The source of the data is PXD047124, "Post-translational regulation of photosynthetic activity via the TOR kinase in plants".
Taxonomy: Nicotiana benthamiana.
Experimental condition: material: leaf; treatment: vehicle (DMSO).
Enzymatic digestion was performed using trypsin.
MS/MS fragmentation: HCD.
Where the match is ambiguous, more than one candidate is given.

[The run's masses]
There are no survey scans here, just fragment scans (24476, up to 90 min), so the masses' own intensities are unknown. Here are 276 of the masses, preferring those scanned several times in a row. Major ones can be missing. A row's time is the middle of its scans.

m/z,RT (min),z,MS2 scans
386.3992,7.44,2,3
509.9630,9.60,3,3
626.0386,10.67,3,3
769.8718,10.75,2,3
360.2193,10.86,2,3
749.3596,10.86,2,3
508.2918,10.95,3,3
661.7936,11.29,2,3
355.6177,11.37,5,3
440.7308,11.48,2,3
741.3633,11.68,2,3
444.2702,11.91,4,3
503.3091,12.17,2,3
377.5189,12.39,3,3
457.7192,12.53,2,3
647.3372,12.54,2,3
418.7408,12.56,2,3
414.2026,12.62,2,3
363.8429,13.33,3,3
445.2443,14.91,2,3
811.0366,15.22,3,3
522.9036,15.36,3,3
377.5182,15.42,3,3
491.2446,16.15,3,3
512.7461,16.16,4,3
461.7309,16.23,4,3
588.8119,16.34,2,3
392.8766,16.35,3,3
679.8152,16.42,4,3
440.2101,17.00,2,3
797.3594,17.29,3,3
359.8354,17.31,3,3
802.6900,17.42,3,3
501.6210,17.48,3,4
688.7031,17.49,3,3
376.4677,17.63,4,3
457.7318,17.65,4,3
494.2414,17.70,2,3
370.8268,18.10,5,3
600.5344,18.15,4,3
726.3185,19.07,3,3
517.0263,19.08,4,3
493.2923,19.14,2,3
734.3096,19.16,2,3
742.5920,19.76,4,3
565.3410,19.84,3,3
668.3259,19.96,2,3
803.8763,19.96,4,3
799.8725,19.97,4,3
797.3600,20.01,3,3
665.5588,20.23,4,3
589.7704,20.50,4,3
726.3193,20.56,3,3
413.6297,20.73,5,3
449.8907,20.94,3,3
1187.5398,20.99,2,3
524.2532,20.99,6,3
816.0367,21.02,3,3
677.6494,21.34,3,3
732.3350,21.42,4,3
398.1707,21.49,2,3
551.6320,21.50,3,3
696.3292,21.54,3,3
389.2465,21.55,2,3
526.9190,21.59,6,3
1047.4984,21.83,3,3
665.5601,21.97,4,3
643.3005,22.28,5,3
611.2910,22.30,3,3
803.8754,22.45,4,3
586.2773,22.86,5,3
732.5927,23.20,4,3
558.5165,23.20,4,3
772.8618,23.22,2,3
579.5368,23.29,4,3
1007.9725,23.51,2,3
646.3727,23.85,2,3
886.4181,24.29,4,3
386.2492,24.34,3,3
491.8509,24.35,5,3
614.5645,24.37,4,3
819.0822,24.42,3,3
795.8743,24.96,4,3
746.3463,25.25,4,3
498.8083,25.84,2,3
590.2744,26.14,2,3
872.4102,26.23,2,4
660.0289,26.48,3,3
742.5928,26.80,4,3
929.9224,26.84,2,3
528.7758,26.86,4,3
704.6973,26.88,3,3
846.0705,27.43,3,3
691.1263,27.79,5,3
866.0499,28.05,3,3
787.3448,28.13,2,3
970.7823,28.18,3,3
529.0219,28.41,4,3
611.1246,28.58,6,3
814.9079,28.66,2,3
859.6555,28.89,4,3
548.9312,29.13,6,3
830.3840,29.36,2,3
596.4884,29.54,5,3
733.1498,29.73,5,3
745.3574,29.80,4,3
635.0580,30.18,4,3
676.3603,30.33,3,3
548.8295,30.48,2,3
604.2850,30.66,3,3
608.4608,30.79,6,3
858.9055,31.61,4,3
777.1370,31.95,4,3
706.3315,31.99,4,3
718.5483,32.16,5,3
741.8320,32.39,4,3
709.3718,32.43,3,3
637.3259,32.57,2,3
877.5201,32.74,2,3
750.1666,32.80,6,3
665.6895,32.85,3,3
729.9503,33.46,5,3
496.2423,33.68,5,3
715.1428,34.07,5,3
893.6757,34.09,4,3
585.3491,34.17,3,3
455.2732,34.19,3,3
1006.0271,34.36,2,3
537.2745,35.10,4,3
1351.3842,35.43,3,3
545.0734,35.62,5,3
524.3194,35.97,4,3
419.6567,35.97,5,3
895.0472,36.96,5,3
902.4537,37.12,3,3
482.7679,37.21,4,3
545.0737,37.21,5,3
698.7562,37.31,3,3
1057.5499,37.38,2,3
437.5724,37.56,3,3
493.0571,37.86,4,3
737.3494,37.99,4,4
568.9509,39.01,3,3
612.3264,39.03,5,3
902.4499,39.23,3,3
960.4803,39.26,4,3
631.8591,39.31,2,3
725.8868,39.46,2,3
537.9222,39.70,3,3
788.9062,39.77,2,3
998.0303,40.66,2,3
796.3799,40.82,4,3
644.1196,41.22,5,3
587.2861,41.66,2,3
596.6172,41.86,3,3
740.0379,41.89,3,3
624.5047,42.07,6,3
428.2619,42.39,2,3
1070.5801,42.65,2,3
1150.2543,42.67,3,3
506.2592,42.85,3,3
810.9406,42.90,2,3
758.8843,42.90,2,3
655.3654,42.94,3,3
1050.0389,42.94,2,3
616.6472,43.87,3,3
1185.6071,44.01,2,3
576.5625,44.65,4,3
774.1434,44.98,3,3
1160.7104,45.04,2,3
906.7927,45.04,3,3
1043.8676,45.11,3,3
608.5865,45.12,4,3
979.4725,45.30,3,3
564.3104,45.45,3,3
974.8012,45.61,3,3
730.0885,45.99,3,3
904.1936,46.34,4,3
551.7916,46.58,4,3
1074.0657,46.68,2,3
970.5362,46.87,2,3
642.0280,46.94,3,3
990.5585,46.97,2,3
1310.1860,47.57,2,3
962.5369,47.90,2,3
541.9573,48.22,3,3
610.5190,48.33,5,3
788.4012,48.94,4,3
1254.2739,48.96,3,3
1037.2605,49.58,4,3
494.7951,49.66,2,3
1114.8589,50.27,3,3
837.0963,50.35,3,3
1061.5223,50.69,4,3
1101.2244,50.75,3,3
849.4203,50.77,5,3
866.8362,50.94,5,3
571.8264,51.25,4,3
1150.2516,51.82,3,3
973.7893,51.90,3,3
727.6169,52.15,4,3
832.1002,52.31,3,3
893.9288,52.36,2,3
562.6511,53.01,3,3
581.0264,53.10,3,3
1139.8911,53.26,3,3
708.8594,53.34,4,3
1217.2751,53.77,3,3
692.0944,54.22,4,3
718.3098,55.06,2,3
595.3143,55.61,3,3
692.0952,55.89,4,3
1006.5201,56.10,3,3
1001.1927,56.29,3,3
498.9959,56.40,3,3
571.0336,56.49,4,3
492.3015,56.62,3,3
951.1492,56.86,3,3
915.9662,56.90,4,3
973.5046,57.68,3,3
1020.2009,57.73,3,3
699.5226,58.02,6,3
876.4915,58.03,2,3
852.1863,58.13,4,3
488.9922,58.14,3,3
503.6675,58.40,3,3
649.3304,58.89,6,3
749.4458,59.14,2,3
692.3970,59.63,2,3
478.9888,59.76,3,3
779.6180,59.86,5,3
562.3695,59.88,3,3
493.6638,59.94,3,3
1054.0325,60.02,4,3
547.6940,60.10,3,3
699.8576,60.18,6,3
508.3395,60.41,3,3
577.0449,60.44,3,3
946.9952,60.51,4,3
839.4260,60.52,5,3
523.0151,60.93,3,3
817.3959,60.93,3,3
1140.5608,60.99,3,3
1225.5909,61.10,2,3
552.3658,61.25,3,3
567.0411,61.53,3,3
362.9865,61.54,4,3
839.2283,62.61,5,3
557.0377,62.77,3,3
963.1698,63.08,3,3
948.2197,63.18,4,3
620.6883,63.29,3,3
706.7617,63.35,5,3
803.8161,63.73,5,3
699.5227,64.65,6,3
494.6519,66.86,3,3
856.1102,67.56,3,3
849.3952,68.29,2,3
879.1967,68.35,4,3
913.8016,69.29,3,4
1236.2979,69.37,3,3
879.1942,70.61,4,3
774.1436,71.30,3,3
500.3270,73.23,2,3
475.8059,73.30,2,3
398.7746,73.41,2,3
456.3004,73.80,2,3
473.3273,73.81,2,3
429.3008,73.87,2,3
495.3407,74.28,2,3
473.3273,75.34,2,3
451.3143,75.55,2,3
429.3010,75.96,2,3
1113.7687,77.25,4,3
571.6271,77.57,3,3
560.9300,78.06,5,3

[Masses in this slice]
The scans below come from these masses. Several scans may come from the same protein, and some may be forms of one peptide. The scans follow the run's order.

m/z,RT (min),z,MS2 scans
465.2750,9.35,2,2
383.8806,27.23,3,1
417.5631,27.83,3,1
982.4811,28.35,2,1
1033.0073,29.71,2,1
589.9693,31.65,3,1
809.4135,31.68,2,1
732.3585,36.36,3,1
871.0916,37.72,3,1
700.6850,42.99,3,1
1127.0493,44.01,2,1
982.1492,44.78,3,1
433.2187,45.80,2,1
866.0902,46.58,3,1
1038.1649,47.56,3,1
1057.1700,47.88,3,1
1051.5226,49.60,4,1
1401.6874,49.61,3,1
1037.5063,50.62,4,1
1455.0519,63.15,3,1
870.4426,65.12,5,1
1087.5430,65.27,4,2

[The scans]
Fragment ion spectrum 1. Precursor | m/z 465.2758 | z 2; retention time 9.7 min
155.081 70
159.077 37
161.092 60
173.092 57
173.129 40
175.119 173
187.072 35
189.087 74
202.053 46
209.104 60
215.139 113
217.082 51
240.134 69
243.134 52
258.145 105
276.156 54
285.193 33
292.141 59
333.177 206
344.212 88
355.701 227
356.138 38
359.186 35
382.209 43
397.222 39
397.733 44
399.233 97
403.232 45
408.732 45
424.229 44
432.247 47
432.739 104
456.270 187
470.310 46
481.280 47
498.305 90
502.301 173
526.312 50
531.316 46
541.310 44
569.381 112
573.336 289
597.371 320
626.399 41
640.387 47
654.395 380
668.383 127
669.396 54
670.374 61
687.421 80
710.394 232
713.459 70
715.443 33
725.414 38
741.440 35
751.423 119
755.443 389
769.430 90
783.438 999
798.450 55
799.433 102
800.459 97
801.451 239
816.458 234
Putative peptide: IERVVGEK
Assignment confidence: almost certain
Protein: Ribulose bisphosphate carboxylase large chain (rbcL, Q3C1J4, Nicotiana sylvestris)
Peaks accounted for:
159.077  internal-GE-CO
187.072  internal-GE
215.139  a2
243.134  b2
258.145  y2-H2O
276.156  y2
333.177  y3
344.212  y6++
382.209  b3-NH3
399.233  b3
408.732  y7++
432.247  y4
456.270  prec-H2O++
470.310  a4
481.280  b4-NH3
498.305  b4
531.316  y5
569.381  a5
597.371  b5
626.399  a6
654.395  b6
687.421  y6
755.443  a7
783.438  b7
798.450  y7-H2O
799.433  y7-NH3
816.458  y7
Probable second peptide in the scan: AM[Oxidation]HAVIDR (2+, m/z 464.74): y1 175.119, b3 356.138, y3 403.232, y4 502.301, y5 573.336, y6 710.394

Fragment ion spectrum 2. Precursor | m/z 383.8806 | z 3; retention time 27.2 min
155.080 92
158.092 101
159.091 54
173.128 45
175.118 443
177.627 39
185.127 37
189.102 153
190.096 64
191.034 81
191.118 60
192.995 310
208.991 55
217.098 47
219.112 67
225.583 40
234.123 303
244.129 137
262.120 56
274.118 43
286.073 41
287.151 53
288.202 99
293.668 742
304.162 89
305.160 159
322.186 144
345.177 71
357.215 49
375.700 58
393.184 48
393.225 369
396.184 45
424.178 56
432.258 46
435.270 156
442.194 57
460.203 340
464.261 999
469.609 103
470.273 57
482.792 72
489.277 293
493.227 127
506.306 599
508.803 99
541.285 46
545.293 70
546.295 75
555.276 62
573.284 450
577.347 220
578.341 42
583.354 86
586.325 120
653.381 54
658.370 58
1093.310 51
Putative peptide: KDTDILAAFR
Assignment confidence: almost certain
Protein: Ribulose bisphosphate carboxylase large chain (rbcL, Q3C1J4, Nicotiana sylvestris)
Peaks accounted for:
158.092  y1-NH3
175.118  y1
185.127  internal-LA
191.118  internal-AF-CO
219.112  internal-AF
244.129  b2
287.151  b5++
305.160  y2-NH3
322.186  y2
345.177  b3
393.225  y3
442.194  b4-H2O
460.203  b4
464.261  y4
545.293  a5
555.276  b5-H2O
573.284  b5
577.347  y5

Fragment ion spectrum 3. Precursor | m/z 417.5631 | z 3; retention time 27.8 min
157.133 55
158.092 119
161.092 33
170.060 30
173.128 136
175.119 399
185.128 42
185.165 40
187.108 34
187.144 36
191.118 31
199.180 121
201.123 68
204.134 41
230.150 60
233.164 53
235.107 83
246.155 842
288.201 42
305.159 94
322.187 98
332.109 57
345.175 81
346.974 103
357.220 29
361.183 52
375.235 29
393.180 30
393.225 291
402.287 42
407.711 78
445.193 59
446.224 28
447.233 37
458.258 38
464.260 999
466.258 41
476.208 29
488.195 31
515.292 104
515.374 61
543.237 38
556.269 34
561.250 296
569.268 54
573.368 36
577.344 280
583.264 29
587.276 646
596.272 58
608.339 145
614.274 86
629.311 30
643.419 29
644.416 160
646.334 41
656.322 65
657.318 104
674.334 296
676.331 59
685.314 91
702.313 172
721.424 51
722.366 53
Relative to scan 2, the neutral mass is about 101.05 Da heavier. Recurring here: scan 2's y1, y2, y3, y4 and y5. Shifted by that mass: scan 2's b2 to 345.175 (b3 here), b3 to 446.224 (b4 here), b4 to 561.250 (b5 here), b5 to 674.334 (b6 here).
Putative peptide: TKDTDILAAFR
Assignment confidence: almost certain
Protein: Ribulose bisphosphate carboxylase large chain (rbcL, Q3C1J4, Nicotiana sylvestris)
Peaks accounted for:
157.133  internal-LA-CO
158.092  y1-NH3
175.119  y1
185.128  internal-LA
230.150  b2
305.159  y2-NH3
322.187  y2
332.109  internal-DTD
345.175  b3
393.225  y3
445.193  internal-DTDI
446.224  b4
447.233  y4-NH3
464.260  y4
543.237  b5-H2O
561.250  b5
577.344  y5
656.322  b6-H2O
674.334  b6

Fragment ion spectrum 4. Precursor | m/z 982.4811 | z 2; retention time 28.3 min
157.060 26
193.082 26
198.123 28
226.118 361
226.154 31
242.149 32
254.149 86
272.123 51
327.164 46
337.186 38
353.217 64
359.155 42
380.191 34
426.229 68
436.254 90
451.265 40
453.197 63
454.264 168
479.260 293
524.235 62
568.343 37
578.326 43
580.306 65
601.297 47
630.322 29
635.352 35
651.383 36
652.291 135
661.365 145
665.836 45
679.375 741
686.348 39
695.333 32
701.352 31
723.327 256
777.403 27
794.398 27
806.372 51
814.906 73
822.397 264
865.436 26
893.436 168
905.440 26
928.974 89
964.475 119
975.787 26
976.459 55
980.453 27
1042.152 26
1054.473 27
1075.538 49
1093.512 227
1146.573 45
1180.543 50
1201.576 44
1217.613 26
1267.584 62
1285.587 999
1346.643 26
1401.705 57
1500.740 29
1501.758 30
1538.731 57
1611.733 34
Putative peptide: VTPQPGVPPEEAGAAVAAESS
Assignment confidence: highly likely
Protein: Ribulose bisphosphate carboxylase large chain (rbcL, Q3C1J4, Nicotiana sylvestris)
Peaks accounted for:
193.082  y2
242.149  internal-AAV
254.149  internal-PGV
272.123  internal-AAE
327.164  internal-TPQ
359.155  internal-AAES
380.191  internal-PQPG
426.229  b4
453.197  internal-PPEE
479.260  internal-PQPGV
524.235  internal-PPEEA
580.306  b6
651.383  a7
661.365  b7-H2O
679.375  b7
1267.584  y14-H2O
1285.587  y14
1401.705  b15
1538.731  y17

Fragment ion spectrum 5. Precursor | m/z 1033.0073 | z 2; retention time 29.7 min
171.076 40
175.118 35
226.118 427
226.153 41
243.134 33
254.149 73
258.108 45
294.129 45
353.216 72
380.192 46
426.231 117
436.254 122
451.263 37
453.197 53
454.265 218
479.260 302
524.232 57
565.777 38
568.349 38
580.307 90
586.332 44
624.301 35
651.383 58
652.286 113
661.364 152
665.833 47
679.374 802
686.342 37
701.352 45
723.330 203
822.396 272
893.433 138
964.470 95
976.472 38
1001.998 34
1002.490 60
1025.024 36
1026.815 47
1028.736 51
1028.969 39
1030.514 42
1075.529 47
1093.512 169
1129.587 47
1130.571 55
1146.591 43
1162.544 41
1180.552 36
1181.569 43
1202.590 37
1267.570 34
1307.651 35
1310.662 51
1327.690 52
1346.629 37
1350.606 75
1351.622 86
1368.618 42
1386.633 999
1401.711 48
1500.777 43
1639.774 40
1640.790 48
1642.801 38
Against scan 4, this peptide measures about 101.05 Da heavier. Recurring here: scan 4's b4, b6, b7 and b15. Moved by the same mass: scan 4's y2 to 294.129 (y3 here), y14 to 1386.633 (y15 here), y17 to 1639.774 (y18 here).
Putative peptide: VTPQPGVPPEEAGAAVAAESST
Assignment confidence: highly likely
Protein: Ribulose bisphosphate carboxylase large chain (rbcL, Q3C1J4, Nicotiana sylvestris)
Peaks accounted for:
254.149  internal-PGV
258.108  internal-EAG
294.129  y3
380.192  internal-PQPG
426.231  b4
453.197  internal-PPEE
479.260  internal-PQPGV
524.232  internal-PPEEA
580.307  b6
651.383  a7
661.364  b7-H2O
679.374  b7
1202.590  b12
1368.618  y15-H2O
1386.633  y15
1401.711  b15
1500.777  b16
1639.774  y18
1640.790  y18 isotope

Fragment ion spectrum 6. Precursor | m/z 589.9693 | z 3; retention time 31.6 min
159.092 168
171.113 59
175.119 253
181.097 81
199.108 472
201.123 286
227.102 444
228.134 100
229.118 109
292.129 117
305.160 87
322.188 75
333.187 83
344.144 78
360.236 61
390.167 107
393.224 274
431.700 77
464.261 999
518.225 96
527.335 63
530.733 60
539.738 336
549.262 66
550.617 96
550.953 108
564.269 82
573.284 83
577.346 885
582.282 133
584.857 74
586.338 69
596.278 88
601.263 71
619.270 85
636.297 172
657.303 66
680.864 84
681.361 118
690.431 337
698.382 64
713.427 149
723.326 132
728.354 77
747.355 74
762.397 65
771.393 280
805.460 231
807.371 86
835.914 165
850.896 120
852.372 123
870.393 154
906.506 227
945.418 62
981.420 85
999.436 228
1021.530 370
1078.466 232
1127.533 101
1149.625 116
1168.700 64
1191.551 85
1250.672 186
Relative to scan 3, this peptide measures about 517.22 Da heavier. Shared peaks include that scan's y1, y2, y3, y4 and y5. Moved by the same mass: that scan's b5 to 1078.466 (b9 here), b6 to 1191.551 (b10 here).
Putative peptide: PEYQTKDTDILAAFR
Assignment confidence: almost certain
Protein: Ribulose bisphosphate carboxylase large chain (rbcL, Q3C1J4, Nicotiana sylvestris)
Peaks accounted for:
175.119  y1
199.108  a2
201.123  internal-DI-CO
227.102  b2
229.118  internal-DI
292.129  internal-YQ
305.160  y2-NH3
322.188  y2
390.167  b3
393.224  y3
431.700  b7++
464.261  y4
518.225  b4
530.733  b9-H2O++
539.738  b9++
577.346  y5
596.278  b10++
601.263  b5-H2O
619.270  b5
680.864  y12-H2O++
681.361  y12-NH3++
690.431  y6
762.397  y13-H2O++
805.460  y7
906.506  y8
1021.530  y9
1078.466  b9
1149.625  y10
1191.551  b10
1250.672  y11

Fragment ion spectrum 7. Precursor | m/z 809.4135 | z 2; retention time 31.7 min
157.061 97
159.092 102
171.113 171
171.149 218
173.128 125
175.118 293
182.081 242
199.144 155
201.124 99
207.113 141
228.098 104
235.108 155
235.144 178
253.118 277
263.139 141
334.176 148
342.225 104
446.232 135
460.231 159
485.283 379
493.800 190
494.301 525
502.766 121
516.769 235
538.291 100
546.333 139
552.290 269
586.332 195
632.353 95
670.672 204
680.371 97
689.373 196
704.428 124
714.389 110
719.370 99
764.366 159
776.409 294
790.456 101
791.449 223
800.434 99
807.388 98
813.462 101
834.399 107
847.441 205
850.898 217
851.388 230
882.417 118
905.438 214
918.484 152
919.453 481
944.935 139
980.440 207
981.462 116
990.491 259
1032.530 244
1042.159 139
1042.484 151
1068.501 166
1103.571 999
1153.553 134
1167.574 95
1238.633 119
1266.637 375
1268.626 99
Putative peptide: VVGEKDQYIAYVAY
Assignment confidence: almost certain
Protein: Ribulose bisphosphate carboxylase large chain (rbcL, Q3C1J4, Nicotiana sylvestris)
Peaks accounted for:
171.149  a2
182.081  y1
199.144  b2
235.108  y2-H2O
253.118  y2
334.176  y3-H2O
460.231  b8++
516.769  b9++
552.290  b10++
919.453  b8
990.491  y8
1032.530  b9
1103.571  b10
1266.637  b11

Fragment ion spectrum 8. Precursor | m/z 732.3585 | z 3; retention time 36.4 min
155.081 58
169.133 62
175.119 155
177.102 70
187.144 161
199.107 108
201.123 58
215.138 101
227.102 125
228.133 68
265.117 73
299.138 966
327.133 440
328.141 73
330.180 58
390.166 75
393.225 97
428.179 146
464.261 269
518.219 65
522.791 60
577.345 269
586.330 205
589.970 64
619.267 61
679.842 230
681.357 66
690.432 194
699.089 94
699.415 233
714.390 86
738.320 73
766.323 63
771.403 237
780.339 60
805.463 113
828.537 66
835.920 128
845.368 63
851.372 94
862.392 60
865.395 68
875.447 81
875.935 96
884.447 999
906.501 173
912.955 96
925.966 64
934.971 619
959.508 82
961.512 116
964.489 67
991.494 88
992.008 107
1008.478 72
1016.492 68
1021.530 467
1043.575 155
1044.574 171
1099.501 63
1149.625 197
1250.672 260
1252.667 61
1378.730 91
Relative to scan 6, the neutral mass is about 427.17 Da heavier. The peaks in common include scan 6's y4, y5, y6, y7, y8, y9, y10 and y11.
Putative peptide: YYTPEYQTKDTDILAAFR
Assignment confidence: almost certain
Protein: Ribulose bisphosphate carboxylase large chain (rbcL, Q3C1J4, Nicotiana sylvestris)
Peaks accounted for:
175.119  y1
199.107  internal-TP
227.102  internal-PE
265.117  internal-YT
299.138  a2
327.133  b2
390.166  internal-PEY
393.225  y3
428.179  b3
464.261  y4
577.345  y5
589.970  y15+++
619.267  internal-PEYQT
681.357  y12-NH3++
690.432  y6
771.403  y13++
805.463  y7
835.920  y14++
875.447  y15-H2O++
875.935  y15-NH3++
884.447  y15++
906.501  y8
925.966  y16-H2O++
934.971  y16++
1021.530  y9
1149.625  y10
1250.672  y11
1378.730  y12

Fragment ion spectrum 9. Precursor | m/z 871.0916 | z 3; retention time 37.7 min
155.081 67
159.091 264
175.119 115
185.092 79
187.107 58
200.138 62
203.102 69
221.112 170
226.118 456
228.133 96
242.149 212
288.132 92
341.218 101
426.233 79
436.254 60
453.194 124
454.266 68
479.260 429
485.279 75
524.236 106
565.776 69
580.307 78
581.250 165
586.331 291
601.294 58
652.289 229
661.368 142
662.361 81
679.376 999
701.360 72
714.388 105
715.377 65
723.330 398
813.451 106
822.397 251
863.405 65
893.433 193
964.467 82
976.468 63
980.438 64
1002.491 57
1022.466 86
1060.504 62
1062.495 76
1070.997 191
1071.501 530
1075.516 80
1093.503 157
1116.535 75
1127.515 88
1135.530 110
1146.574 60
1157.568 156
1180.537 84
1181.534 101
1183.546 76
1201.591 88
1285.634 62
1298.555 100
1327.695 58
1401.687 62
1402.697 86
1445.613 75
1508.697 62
Against scan 5, this peptide measures about 546.25 Da heavier. Recurring here: scan 5's b4, b6, b7 and b15.
Putative peptide: VTPQPGVPPEEAGAAVAAESSTGTWTT
Assignment confidence: about even
Protein: Ribulose bisphosphate carboxylase large chain (rbcL, Q3C1J4, Nicotiana sylvestris), if the peptide is right
Peaks accounted for:
159.091  immonium W
203.102  y2-H2O
221.112  y2
242.149  internal-AAV
426.233  b4
453.194  internal-PPEE
479.260  internal-PQPGV
524.236  internal-PPEEA
580.307  b6
661.368  b7-H2O
679.376  b7
1401.687  b15
1402.697  b15 isotope

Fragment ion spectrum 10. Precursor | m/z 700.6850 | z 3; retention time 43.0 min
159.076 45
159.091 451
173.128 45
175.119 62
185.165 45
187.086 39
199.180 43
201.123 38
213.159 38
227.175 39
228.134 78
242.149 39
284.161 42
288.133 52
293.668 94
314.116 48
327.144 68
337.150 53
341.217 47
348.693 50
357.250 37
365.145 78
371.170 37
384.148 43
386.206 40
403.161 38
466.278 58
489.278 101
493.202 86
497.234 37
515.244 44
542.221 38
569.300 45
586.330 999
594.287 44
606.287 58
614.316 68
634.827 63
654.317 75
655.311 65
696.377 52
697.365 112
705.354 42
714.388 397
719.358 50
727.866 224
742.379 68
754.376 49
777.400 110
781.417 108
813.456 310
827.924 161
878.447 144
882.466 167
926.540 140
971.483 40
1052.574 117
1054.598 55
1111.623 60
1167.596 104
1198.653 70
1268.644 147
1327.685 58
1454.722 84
Putative peptide: GTWTTVWTDGLTSLDRYK
Assignment confidence: almost certain
Protein: Ribulose bisphosphate carboxylase large chain (rbcL, Q3C1J4, Nicotiana sylvestris)
Peaks accounted for:
159.076  b2
159.091  immonium W
327.144  b3-H2O
403.161  internal-WTD
466.278  y3
489.278  y8-H2O++
634.827  y11++
719.358  y12-NH3++
727.866  y12++
777.400  y13++
781.417  y6
827.924  y14++
878.447  y15++
882.466  y7
971.483  y16++
1052.574  y9
1167.596  y10
1268.644  y11
1454.722  y12

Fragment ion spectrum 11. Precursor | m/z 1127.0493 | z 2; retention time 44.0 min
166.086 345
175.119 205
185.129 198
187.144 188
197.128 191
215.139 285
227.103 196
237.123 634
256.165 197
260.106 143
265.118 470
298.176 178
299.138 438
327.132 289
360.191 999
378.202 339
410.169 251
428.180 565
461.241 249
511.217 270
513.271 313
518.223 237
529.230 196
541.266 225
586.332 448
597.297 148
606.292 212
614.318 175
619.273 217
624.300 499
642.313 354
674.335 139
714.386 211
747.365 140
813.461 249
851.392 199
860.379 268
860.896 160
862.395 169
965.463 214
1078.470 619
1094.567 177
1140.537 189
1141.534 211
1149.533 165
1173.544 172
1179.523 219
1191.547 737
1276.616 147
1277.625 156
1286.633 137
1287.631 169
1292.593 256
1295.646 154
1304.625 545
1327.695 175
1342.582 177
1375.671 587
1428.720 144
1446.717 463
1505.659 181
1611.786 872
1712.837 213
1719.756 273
Putative peptide: LTYYTPEYQTKDTDILAAF
Assignment confidence: highly likely
Protein: Ribulose bisphosphate carboxylase large chain (rbcL, Q3C1J4, Nicotiana sylvestris)
Peaks accounted for:
166.086  y1
187.144  a2
197.128  b2-H2O
215.139  b2
237.123  y2
256.165  internal-LAA
360.191  b3-H2O
378.202  b3
410.169  internal-TYY-H2O
428.180  internal-TYY
513.271  a4
518.223  internal-PEYQ
529.230  internal-TYYT
541.266  b4
614.318  a5
619.273  internal-PEYQT
624.300  b5-H2O
642.313  b5
747.365  internal-PEYQTK
851.392  b14-H2O++
1094.567  y10
1611.786  y14
1712.837  y15
1719.756  b14

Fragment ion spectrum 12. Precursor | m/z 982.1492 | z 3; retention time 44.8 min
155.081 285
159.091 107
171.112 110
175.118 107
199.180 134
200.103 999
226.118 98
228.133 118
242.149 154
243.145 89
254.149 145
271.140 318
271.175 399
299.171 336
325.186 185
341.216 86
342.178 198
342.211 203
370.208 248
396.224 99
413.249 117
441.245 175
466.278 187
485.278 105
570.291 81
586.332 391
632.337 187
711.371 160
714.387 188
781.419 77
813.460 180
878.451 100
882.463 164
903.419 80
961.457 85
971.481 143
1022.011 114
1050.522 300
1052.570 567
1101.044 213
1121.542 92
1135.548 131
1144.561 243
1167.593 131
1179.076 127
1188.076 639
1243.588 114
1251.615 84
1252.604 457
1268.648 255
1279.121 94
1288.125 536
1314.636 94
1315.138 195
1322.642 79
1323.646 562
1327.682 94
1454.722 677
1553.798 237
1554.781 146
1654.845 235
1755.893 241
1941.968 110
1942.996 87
Compared with scan 10, this peptide measures about 844.39 Da heavier. The peaks in common include that scan's y6, y7, y9, y10, y11, y12, y15++ and y16++.
Putative peptide: GAAVAAESSTGTWTTVWTDGLTSLDRYK
Assignment confidence: almost certain
Protein: Ribulose bisphosphate carboxylase large chain (rbcL, Q3C1J4, Nicotiana sylvestris)
Peaks accounted for:
159.091  immonium W
171.112  internal-AV
200.103  b3
242.149  internal-AAV
271.175  a4
299.171  b4
342.211  a5
370.208  b5
413.249  a6
441.245  b6
466.278  y3
570.291  b7
781.419  y6
878.451  y15++
882.463  y7
971.481  y16++
1022.011  y17++
1050.522  y18++
1052.570  y9
1101.044  y19++
1135.548  y20-H2O++
1144.561  y20++
1167.593  y10
1179.076  y21-H2O++
1188.076  y21++
1243.588  y22-H2O++
1251.615  y11-NH3
1252.604  y22++
1268.648  y11
1279.121  y23-H2O++
1288.125  y23++
1314.636  y24-H2O++
1315.138  y24-NH3++
1323.646  y24++
1454.722  y12
1553.798  y13
1654.845  y14
1755.893  y15
1941.968  y16

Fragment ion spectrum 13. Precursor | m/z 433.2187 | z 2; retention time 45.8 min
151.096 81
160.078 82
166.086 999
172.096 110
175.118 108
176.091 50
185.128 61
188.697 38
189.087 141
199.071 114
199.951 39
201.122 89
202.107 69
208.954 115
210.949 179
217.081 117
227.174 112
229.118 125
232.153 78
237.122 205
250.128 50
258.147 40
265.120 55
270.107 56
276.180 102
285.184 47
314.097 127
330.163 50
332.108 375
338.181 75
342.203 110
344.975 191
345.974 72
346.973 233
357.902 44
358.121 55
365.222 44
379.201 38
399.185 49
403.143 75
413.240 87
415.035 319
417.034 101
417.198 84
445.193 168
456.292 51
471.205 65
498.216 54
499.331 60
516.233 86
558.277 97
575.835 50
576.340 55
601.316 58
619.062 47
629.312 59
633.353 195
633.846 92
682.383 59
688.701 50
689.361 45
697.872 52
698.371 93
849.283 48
Putative peptide: DTDILAAF
Assignment confidence: almost certain
Protein: Ribulose bisphosphate carboxylase large chain (rbcL, Q3C1J4, Nicotiana sylvestris)
Peaks accounted for:
166.086  y1
189.087  a2
199.071  b2-H2O
217.081  b2
237.122  y2
314.097  b3-H2O
330.163  internal-TDI
332.108  b3
342.203  internal-DIL
413.240  internal-DILA
417.198  a4
445.193  b4
558.277  b5
601.316  a6
629.312  b6

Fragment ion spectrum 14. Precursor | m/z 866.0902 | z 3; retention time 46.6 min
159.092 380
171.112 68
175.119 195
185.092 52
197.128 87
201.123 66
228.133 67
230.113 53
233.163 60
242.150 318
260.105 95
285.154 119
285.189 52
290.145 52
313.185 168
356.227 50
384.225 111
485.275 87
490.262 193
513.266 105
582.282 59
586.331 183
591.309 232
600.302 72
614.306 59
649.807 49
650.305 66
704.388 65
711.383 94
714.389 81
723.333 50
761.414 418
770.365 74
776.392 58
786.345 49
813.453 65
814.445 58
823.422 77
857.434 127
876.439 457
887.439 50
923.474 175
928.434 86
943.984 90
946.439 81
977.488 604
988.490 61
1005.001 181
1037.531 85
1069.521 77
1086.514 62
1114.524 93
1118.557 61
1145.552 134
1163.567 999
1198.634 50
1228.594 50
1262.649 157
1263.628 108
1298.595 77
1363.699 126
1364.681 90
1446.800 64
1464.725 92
Putative peptide: AAVAAESSTGTWTTVWTDGLTSLDR
Assignment confidence: almost certain
Protein: Ribulose bisphosphate carboxylase large chain (rbcL, Q3C1J4, Nicotiana sylvestris)
Peaks accounted for:
159.092  immonium W
171.112  internal-AV
175.119  y1
201.123  internal-TV
242.150  b3
290.145  y2
313.185  b4
356.227  a5
384.225  b5
490.262  y4
513.266  b6
582.282  y10++
591.309  y5
600.302  b7
704.388  y6
761.414  y7
770.365  b9-H2O
876.439  y8
928.434  b11-H2O
946.439  b11
977.488  y9
1114.524  b12-H2O
1145.552  y10-H2O
1163.567  y10
1262.649  y11
1363.699  y12
1464.725  y13

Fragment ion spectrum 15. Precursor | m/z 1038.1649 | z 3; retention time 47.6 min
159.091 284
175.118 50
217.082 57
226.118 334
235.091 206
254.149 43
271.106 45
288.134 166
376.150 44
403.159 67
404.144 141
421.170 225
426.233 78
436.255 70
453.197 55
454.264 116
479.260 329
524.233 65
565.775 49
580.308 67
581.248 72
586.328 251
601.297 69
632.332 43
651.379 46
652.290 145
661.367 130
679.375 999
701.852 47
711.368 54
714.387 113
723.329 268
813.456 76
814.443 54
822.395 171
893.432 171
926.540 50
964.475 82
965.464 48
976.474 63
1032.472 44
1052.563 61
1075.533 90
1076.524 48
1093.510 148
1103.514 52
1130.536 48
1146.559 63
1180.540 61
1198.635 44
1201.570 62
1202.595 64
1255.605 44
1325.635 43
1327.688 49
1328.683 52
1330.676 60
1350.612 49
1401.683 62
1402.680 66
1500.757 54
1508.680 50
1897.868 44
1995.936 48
Against scan 5, the neutral mass is about 1047.47 Da heavier. Recurring here: that scan's b4, b6, b7, b12, b15 and b16.
Putative peptide: VTPQPGVPPEEAGAAVAAESSTGTWTTVWTD
Assignment confidence: highly likely
Protein: Ribulose bisphosphate carboxylase large chain (rbcL, Q3C1J4, Nicotiana sylvestris)
Peaks accounted for:
159.091  immonium W
217.082  y2-H2O
235.091  y2
254.149  internal-PGV
403.159  y3-H2O
421.170  y3
426.233  b4
453.197  internal-PPEE
479.260  internal-PQPGV
524.233  internal-PPEEA
580.308  b6
651.379  a7
661.367  b7-H2O
679.375  b7
1032.472  prec-NH3+++
1202.595  b12
1401.683  b15
1402.680  b15 isotope
1500.757  b16

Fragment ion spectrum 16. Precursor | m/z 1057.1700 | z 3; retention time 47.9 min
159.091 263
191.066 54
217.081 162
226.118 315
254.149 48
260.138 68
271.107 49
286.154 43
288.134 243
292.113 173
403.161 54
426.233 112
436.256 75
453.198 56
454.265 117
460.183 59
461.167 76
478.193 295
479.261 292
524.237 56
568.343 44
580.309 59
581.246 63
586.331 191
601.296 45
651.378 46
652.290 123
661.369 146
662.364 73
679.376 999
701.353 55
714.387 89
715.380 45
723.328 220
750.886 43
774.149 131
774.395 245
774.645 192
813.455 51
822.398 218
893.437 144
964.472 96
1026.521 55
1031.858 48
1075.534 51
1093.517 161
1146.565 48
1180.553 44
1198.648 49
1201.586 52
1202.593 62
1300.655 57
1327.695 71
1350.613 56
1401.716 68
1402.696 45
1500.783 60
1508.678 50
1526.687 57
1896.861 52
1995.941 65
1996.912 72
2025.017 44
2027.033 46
Against scan 15, the neutral mass is about 57.02 Da heavier. Shared peaks include scan 15's b4, b6, b7 and b12. Moved by the same mass: that scan's y2 to 292.113 (y3 here), y3 to 478.193 (y4 here).
Putative peptide: VTPQPGVPPEEAGAAVAAESSTGTWTTVWTDG
Assignment confidence: highly likely
Protein: Ribulose bisphosphate carboxylase large chain (rbcL, Q3C1J4, Nicotiana sylvestris)
Peaks accounted for:
159.091  immonium W
191.066  y2
254.149  internal-PGV
292.113  y3
403.161  internal-WTD
426.233  b4
453.198  internal-PPEE
460.183  y4-H2O
478.193  y4
479.261  internal-PQPGV
524.237  internal-PPEEA
580.309  b6
651.378  a7
661.369  b7-H2O
679.376  b7
1202.593  b12

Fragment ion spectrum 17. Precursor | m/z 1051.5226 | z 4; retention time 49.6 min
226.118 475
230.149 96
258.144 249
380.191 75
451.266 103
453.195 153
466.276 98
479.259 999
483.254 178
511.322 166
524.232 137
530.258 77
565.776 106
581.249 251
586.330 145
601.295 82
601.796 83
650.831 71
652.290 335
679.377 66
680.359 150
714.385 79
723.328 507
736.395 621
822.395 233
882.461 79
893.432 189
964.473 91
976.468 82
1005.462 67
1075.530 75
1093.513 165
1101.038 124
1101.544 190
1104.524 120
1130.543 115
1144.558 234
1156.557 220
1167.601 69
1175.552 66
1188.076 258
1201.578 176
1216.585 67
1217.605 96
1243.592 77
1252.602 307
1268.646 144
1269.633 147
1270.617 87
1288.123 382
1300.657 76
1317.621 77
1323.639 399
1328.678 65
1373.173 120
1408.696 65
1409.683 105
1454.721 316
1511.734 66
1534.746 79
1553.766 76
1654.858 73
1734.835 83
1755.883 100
Putative peptide: [Carbamidomethyl]-VTPQPGVPPEEAGAAVAAESSTGTWTTVWTDGLTSLDRYK
Assignment confidence: about even
Protein: Ribulose bisphosphate carboxylase large chain (rbcL, Q3C1J4, Nicotiana sylvestris), if the peptide is right
Peaks accounted for:
230.149  a2
258.144  b2
380.191  internal-PQPG
453.195  internal-PPEE
466.276  y3
479.259  internal-PQPGV
483.254  b4
524.232  internal-PPEEA
736.395  b7
882.461  y7
1101.038  y19++
1101.544  y19++ isotope
1144.558  y20++
1156.557  y33+++
1167.601  y10
1188.076  y21++
1243.592  y22-H2O++
1252.602  y22++
1268.646  y11
1288.123  y23++
1323.639  y24++
1373.173  y25++
1408.696  y26++
1454.721  y12
1553.766  y13
1654.858  y14
1755.883  y15

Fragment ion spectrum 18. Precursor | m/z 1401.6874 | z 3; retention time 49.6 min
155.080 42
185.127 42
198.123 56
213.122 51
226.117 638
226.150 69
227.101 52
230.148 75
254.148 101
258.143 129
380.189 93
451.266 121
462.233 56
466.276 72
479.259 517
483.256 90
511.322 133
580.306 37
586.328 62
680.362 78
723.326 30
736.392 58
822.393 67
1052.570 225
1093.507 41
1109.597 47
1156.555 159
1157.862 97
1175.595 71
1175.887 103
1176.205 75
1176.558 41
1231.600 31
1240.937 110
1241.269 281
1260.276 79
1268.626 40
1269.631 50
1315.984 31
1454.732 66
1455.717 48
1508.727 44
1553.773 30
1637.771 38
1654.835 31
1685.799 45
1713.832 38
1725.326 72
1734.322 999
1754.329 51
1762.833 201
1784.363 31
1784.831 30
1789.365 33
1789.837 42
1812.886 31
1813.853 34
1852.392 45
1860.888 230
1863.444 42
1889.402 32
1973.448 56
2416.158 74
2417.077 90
Putative peptide: [Carbamidomethyl]-VTPQPGVPPEEAGAAVAAESSTGTWTTVWTDGLTSLDRYK
Assignment confidence: less likely
Protein: Ribulose bisphosphate carboxylase large chain (rbcL, Q3C1J4, Nicotiana sylvestris), if the peptide is right
Peaks accounted for:
230.148  a2
254.148  internal-PGV
258.143  b2
380.189  internal-PQPG
466.276  y3
479.259  internal-PQPGV
483.256  b4
580.306  b5
736.392  b7
1052.570  y9
1268.626  y11
1269.631  y11 isotope
1454.732  y12
1553.773  y13
1654.835  y14
1685.799  y32++
1725.326  y33-H2O++
1734.322  y33++
1852.392  y36-NH3++
1860.888  y36++
1973.448  y38++

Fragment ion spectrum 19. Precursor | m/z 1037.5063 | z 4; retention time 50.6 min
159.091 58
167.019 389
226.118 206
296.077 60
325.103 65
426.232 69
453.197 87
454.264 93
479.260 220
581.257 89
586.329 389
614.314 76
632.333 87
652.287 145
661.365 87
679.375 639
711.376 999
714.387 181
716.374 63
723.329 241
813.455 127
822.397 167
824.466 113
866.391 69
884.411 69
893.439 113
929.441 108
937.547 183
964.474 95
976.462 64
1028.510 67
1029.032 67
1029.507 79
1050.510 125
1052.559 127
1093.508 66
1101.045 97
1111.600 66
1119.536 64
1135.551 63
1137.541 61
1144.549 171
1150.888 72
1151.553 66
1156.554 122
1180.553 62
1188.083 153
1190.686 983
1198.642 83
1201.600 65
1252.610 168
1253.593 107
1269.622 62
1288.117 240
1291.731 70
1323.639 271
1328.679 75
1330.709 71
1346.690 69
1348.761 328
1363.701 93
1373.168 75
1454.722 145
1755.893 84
Putative peptide: VTPQPGVPPEEAGAAVAAESSTGTWTTVWTDGLTSLDRYK as its M+1 isotope
Assignment confidence: more likely than not
Protein: Ribulose bisphosphate carboxylase large chain (rbcL, Q3C1J4, Nicotiana sylvestris), if the peptide is right
Peaks accounted for:
159.091  immonium W
426.232  b4
453.197  internal-PPEE
479.260  internal-PQPGV
581.257  internal-PPEEAG
661.365  b7-H2O
679.375  b7
1050.510  y18++
1052.559  y9
1101.045  y19++
1135.551  y20-H2O++
1144.549  y20++
1156.554  y33+++
1188.083  y21++
1252.610  y22++
1288.117  y23++
1323.639  y24++
1373.168  y25++
1454.722  y12
1755.893  y15

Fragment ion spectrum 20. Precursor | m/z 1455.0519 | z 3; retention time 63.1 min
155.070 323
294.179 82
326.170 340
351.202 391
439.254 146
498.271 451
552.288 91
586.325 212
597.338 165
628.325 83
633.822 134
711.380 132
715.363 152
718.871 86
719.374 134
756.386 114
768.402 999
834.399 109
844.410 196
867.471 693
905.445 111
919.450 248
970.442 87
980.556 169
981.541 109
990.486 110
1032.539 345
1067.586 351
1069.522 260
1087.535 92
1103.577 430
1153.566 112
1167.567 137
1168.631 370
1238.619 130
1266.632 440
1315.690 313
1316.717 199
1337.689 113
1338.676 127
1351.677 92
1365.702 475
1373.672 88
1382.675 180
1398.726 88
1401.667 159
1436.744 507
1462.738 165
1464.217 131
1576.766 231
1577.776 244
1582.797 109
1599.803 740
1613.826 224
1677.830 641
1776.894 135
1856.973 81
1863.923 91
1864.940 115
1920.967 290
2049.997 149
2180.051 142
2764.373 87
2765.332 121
Against scan 7, the neutral mass is about 2745.32 Da heavier. The peaks in common include that scan's b8, b9, b10, b10++ and b11.
Putative peptide: VVGEKDQYIAYVAYPLDLFEEGSVTNM[Oxidation]FTSIVGNVFGFK
Assignment confidence: almost certain
Protein: Ribulose bisphosphate carboxylase large chain (rbcL, Q3C1J4, Nicotiana sylvestris)
Peaks accounted for:
294.179  y2
326.170  internal-PLD
351.202  y3
439.254  internal-PLDL
498.271  y4
552.288  b10++
586.325  internal-PLDLF
597.338  y5
628.325  b6
633.822  b11++
711.380  y6
715.363  internal-PLDLFE
718.871  b13++
719.374  b13++ isotope
756.386  b7
768.402  y7
867.471  y8
919.450  b8
980.556  y9
1032.539  b9
1067.586  y10
1103.577  b10
1168.631  y11
1266.632  b11
1315.690  y12
1365.702  b12
1373.672  y25-H2O++
1382.675  y25++
1436.744  b13
1462.738  y13
1464.217  y26++
1576.766  y14
1577.776  y14 isotope
1599.803  b14
1613.826  y15-CH4SO
1677.830  y15
1776.894  y16
1863.923  y17
1864.940  y17 isotope
1920.967  y18
2049.997  y19
2764.373  y25

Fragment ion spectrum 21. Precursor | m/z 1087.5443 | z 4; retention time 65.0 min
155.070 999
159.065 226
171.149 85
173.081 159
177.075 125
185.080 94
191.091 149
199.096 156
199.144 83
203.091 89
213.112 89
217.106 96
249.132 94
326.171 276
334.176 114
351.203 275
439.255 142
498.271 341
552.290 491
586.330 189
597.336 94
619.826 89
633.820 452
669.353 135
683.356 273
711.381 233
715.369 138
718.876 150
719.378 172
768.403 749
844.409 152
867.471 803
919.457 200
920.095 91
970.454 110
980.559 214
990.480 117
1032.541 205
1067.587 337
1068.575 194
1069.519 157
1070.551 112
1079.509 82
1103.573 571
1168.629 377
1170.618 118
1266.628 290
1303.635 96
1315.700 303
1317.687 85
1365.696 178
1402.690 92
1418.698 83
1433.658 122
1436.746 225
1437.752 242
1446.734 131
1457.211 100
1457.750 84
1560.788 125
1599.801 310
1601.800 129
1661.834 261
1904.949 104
Against scan 20, this peptide measures about 15.99 Da lighter. Recurring here: scan 20's y5, y6, y7, y8, y9, y10, y11 and y12. Moved by the same mass: that scan's y13 to 1446.734, y14 to 1560.788, y15 to 1661.834, y18 to 1904.949.
Putative peptide: VVGEKDQYIAYVAYPLDLFEEGSVTNMFTSIVGNVFGFK
Assignment confidence: almost certain
Protein: Ribulose bisphosphate carboxylase large chain (rbcL, Q3C1J4, Nicotiana sylvestris)
Peaks accounted for:
171.149  a2
199.144  b2
326.171  internal-PLD
334.176  y3-NH3
351.203  y3
439.255  internal-PLDL
498.271  y4
552.290  b10++
597.336  y5
633.820  b11++
683.356  b12++
711.381  y6
715.369  y13-NH3++
718.876  b13++
719.378  b13++ isotope
768.403  y7
867.471  y8
919.457  b8
980.559  y9
1032.541  b9
1067.587  y10
1103.573  b10
1168.629  y11
1266.628  b11
1315.700  y12
1365.696  b12
1436.746  b13
1437.752  b13 isotope
1446.734  y13
1560.788  y14
1599.801  b14
1661.834  y15
1904.949  y18

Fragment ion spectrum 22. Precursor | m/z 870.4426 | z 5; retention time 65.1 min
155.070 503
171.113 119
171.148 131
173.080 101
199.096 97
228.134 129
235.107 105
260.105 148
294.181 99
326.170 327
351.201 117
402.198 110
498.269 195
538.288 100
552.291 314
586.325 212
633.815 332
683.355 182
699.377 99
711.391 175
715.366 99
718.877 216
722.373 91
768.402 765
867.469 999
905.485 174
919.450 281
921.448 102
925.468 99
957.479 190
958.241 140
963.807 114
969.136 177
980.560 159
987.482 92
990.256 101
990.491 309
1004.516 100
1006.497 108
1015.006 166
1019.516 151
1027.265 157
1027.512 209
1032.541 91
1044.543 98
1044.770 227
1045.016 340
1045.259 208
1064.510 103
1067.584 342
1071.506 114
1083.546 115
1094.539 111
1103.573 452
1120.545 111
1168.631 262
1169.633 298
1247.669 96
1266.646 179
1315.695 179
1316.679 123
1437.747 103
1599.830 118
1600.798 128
Putative peptide: VVGEKDQYIAYVAYPLDLFEEGSVTNMFTSIVGNVFGFK as its M+1 isotope
Assignment confidence: highly likely
Protein: Ribulose bisphosphate carboxylase large chain (rbcL, Q3C1J4, Nicotiana sylvestris)
Peaks accounted for:
171.113  internal-VA
171.148  a2
235.107  internal-AY
294.181  y2
326.170  internal-PLD
351.201  y3
402.198  internal-SVTN
498.269  y4
552.291  b10++
586.325  internal-PLDLF
633.815  b11++
683.355  b12++
711.391  y6
715.366  y13-NH3++
718.877  b13++
768.402  y7
867.469  y8
905.485  b16++
919.450  b8
980.560  y9
1019.516  b18++
1032.541  b9
1067.584  y10
1103.573  b10
1168.631  y11
1169.633  y11 isotope
1266.646  b11
1315.695  y12
1599.830  b14

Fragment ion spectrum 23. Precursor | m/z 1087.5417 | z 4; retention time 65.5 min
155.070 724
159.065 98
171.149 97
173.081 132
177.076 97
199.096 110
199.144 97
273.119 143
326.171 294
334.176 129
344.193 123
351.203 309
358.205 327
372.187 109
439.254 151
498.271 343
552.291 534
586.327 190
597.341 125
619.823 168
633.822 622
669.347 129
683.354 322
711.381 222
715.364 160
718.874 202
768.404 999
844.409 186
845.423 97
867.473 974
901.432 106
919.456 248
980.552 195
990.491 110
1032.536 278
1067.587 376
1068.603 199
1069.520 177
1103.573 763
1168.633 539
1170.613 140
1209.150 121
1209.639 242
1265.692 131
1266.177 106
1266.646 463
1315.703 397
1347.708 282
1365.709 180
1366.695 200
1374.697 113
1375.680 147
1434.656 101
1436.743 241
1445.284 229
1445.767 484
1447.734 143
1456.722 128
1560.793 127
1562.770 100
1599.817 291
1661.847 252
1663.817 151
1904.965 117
Same precursor as scan 21. The peaks in common include that scan's y8, y9, y10, y11, y12, y14, y15 and y18.
Putative peptide: VVGEKDQYIAYVAYPLDLFEEGSVTNMFTSIVGNVFGFK
Assignment confidence: almost certain
Protein: Ribulose bisphosphate carboxylase large chain (rbcL, Q3C1J4, Nicotiana sylvestris)
Peaks accounted for:
171.149  a2
199.144  b2
326.171  internal-PLD
334.176  y3-NH3
351.203  y3
372.187  internal-KDQ
439.254  internal-PLDL
498.271  y4
552.291  b10++
586.327  internal-PLDLF
597.341  y5
633.822  b11++
683.354  b12++
711.381  y6
715.364  y13-NH3++
718.874  b13++
768.404  y7
867.473  y8
901.432  b8-H2O
919.456  b8
980.552  y9
1032.536  b9
1067.587  y10
1103.573  b10
1168.633  y11
1266.646  b11
1315.703  y12
1347.708  b12-H2O
1365.709  b12
1374.697  y25++
1436.743  b13
1560.793  y14
1599.817  b14
1661.847  y15
1904.965  y18

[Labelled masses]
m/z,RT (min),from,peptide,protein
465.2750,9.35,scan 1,IERVVGEK,rbcL
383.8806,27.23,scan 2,KDTDILAAFR,rbcL
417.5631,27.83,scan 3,TKDTDILAAFR,rbcL
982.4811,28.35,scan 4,VTPQPGVPPEEAGAAVAAESS,rbcL
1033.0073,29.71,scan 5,VTPQPGVPPEEAGAAVAAESST,rbcL
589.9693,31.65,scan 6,PEYQTKDTDILAAFR,rbcL
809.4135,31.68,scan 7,VVGEKDQYIAYVAY,rbcL
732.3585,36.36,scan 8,YYTPEYQTKDTDILAAFR,rbcL
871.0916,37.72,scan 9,VTPQPGVPPEEAGAAVAAESSTGTWTT (uncertain),"rbcL, if the peptide is right"
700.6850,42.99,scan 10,GTWTTVWTDGLTSLDRYK,rbcL
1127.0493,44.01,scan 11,LTYYTPEYQTKDTDILAAF,rbcL
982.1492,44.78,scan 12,GAAVAAESSTGTWTTVWTDGLTSLDRYK,rbcL
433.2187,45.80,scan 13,DTDILAAF,rbcL
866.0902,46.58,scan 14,AAVAAESSTGTWTTVWTDGLTSLDR,rbcL
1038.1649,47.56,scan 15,VTPQPGVPPEEAGAAVAAESSTGTWTTVWTD,rbcL
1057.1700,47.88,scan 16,VTPQPGVPPEEAGAAVAAESSTGTWTTVWTDG,rbcL
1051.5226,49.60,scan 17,[Carbamidomethyl]-VTPQPGVPPEEAGAAVAAESSTGTWTTVWTDGLTSLDRYK (only a guess),"rbcL, if the peptide is right"
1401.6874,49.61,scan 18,[Carbamidomethyl]-VTPQPGVPPEEAGAAVAAESSTGTWTTVWTDGLTSLDRYK (only a guess),"rbcL, if the peptide is right"
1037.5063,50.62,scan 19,VTPQPGVPPEEAGAAVAAESSTGTWTTVWTDGLTSLDRYK as its M+1 isotope (uncertain),"rbcL, if the peptide is right"
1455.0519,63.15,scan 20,VVGEKDQYIAYVAYPLDLFEEGSVTNM[Oxidation]FTSIVGNVFGFK,rbcL
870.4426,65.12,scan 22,VVGEKDQYIAYVAYPLDLFEEGSVTNMFTSIVGNVFGFK as its M+1 isotope,rbcL
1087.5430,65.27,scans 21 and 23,VVGEKDQYIAYVAYPLDLFEEGSVTNMFTSIVGNVFGFK,rbcL

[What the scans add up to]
- Scans 1, 2, 3, 4, 5, 6, 7, 8, 10, 11, 12, 13, 14, 15, 16, 20, 21, 22 and 23: 16 peptides of Ribulose bisphosphate carboxylase large chain (rbcL, Q3C1J4, Nicotiana sylvestris). These scans cover residues 22-81 and 87-128 of its 477 residues. Scans 9, 17, 18 and 19 may belong here too.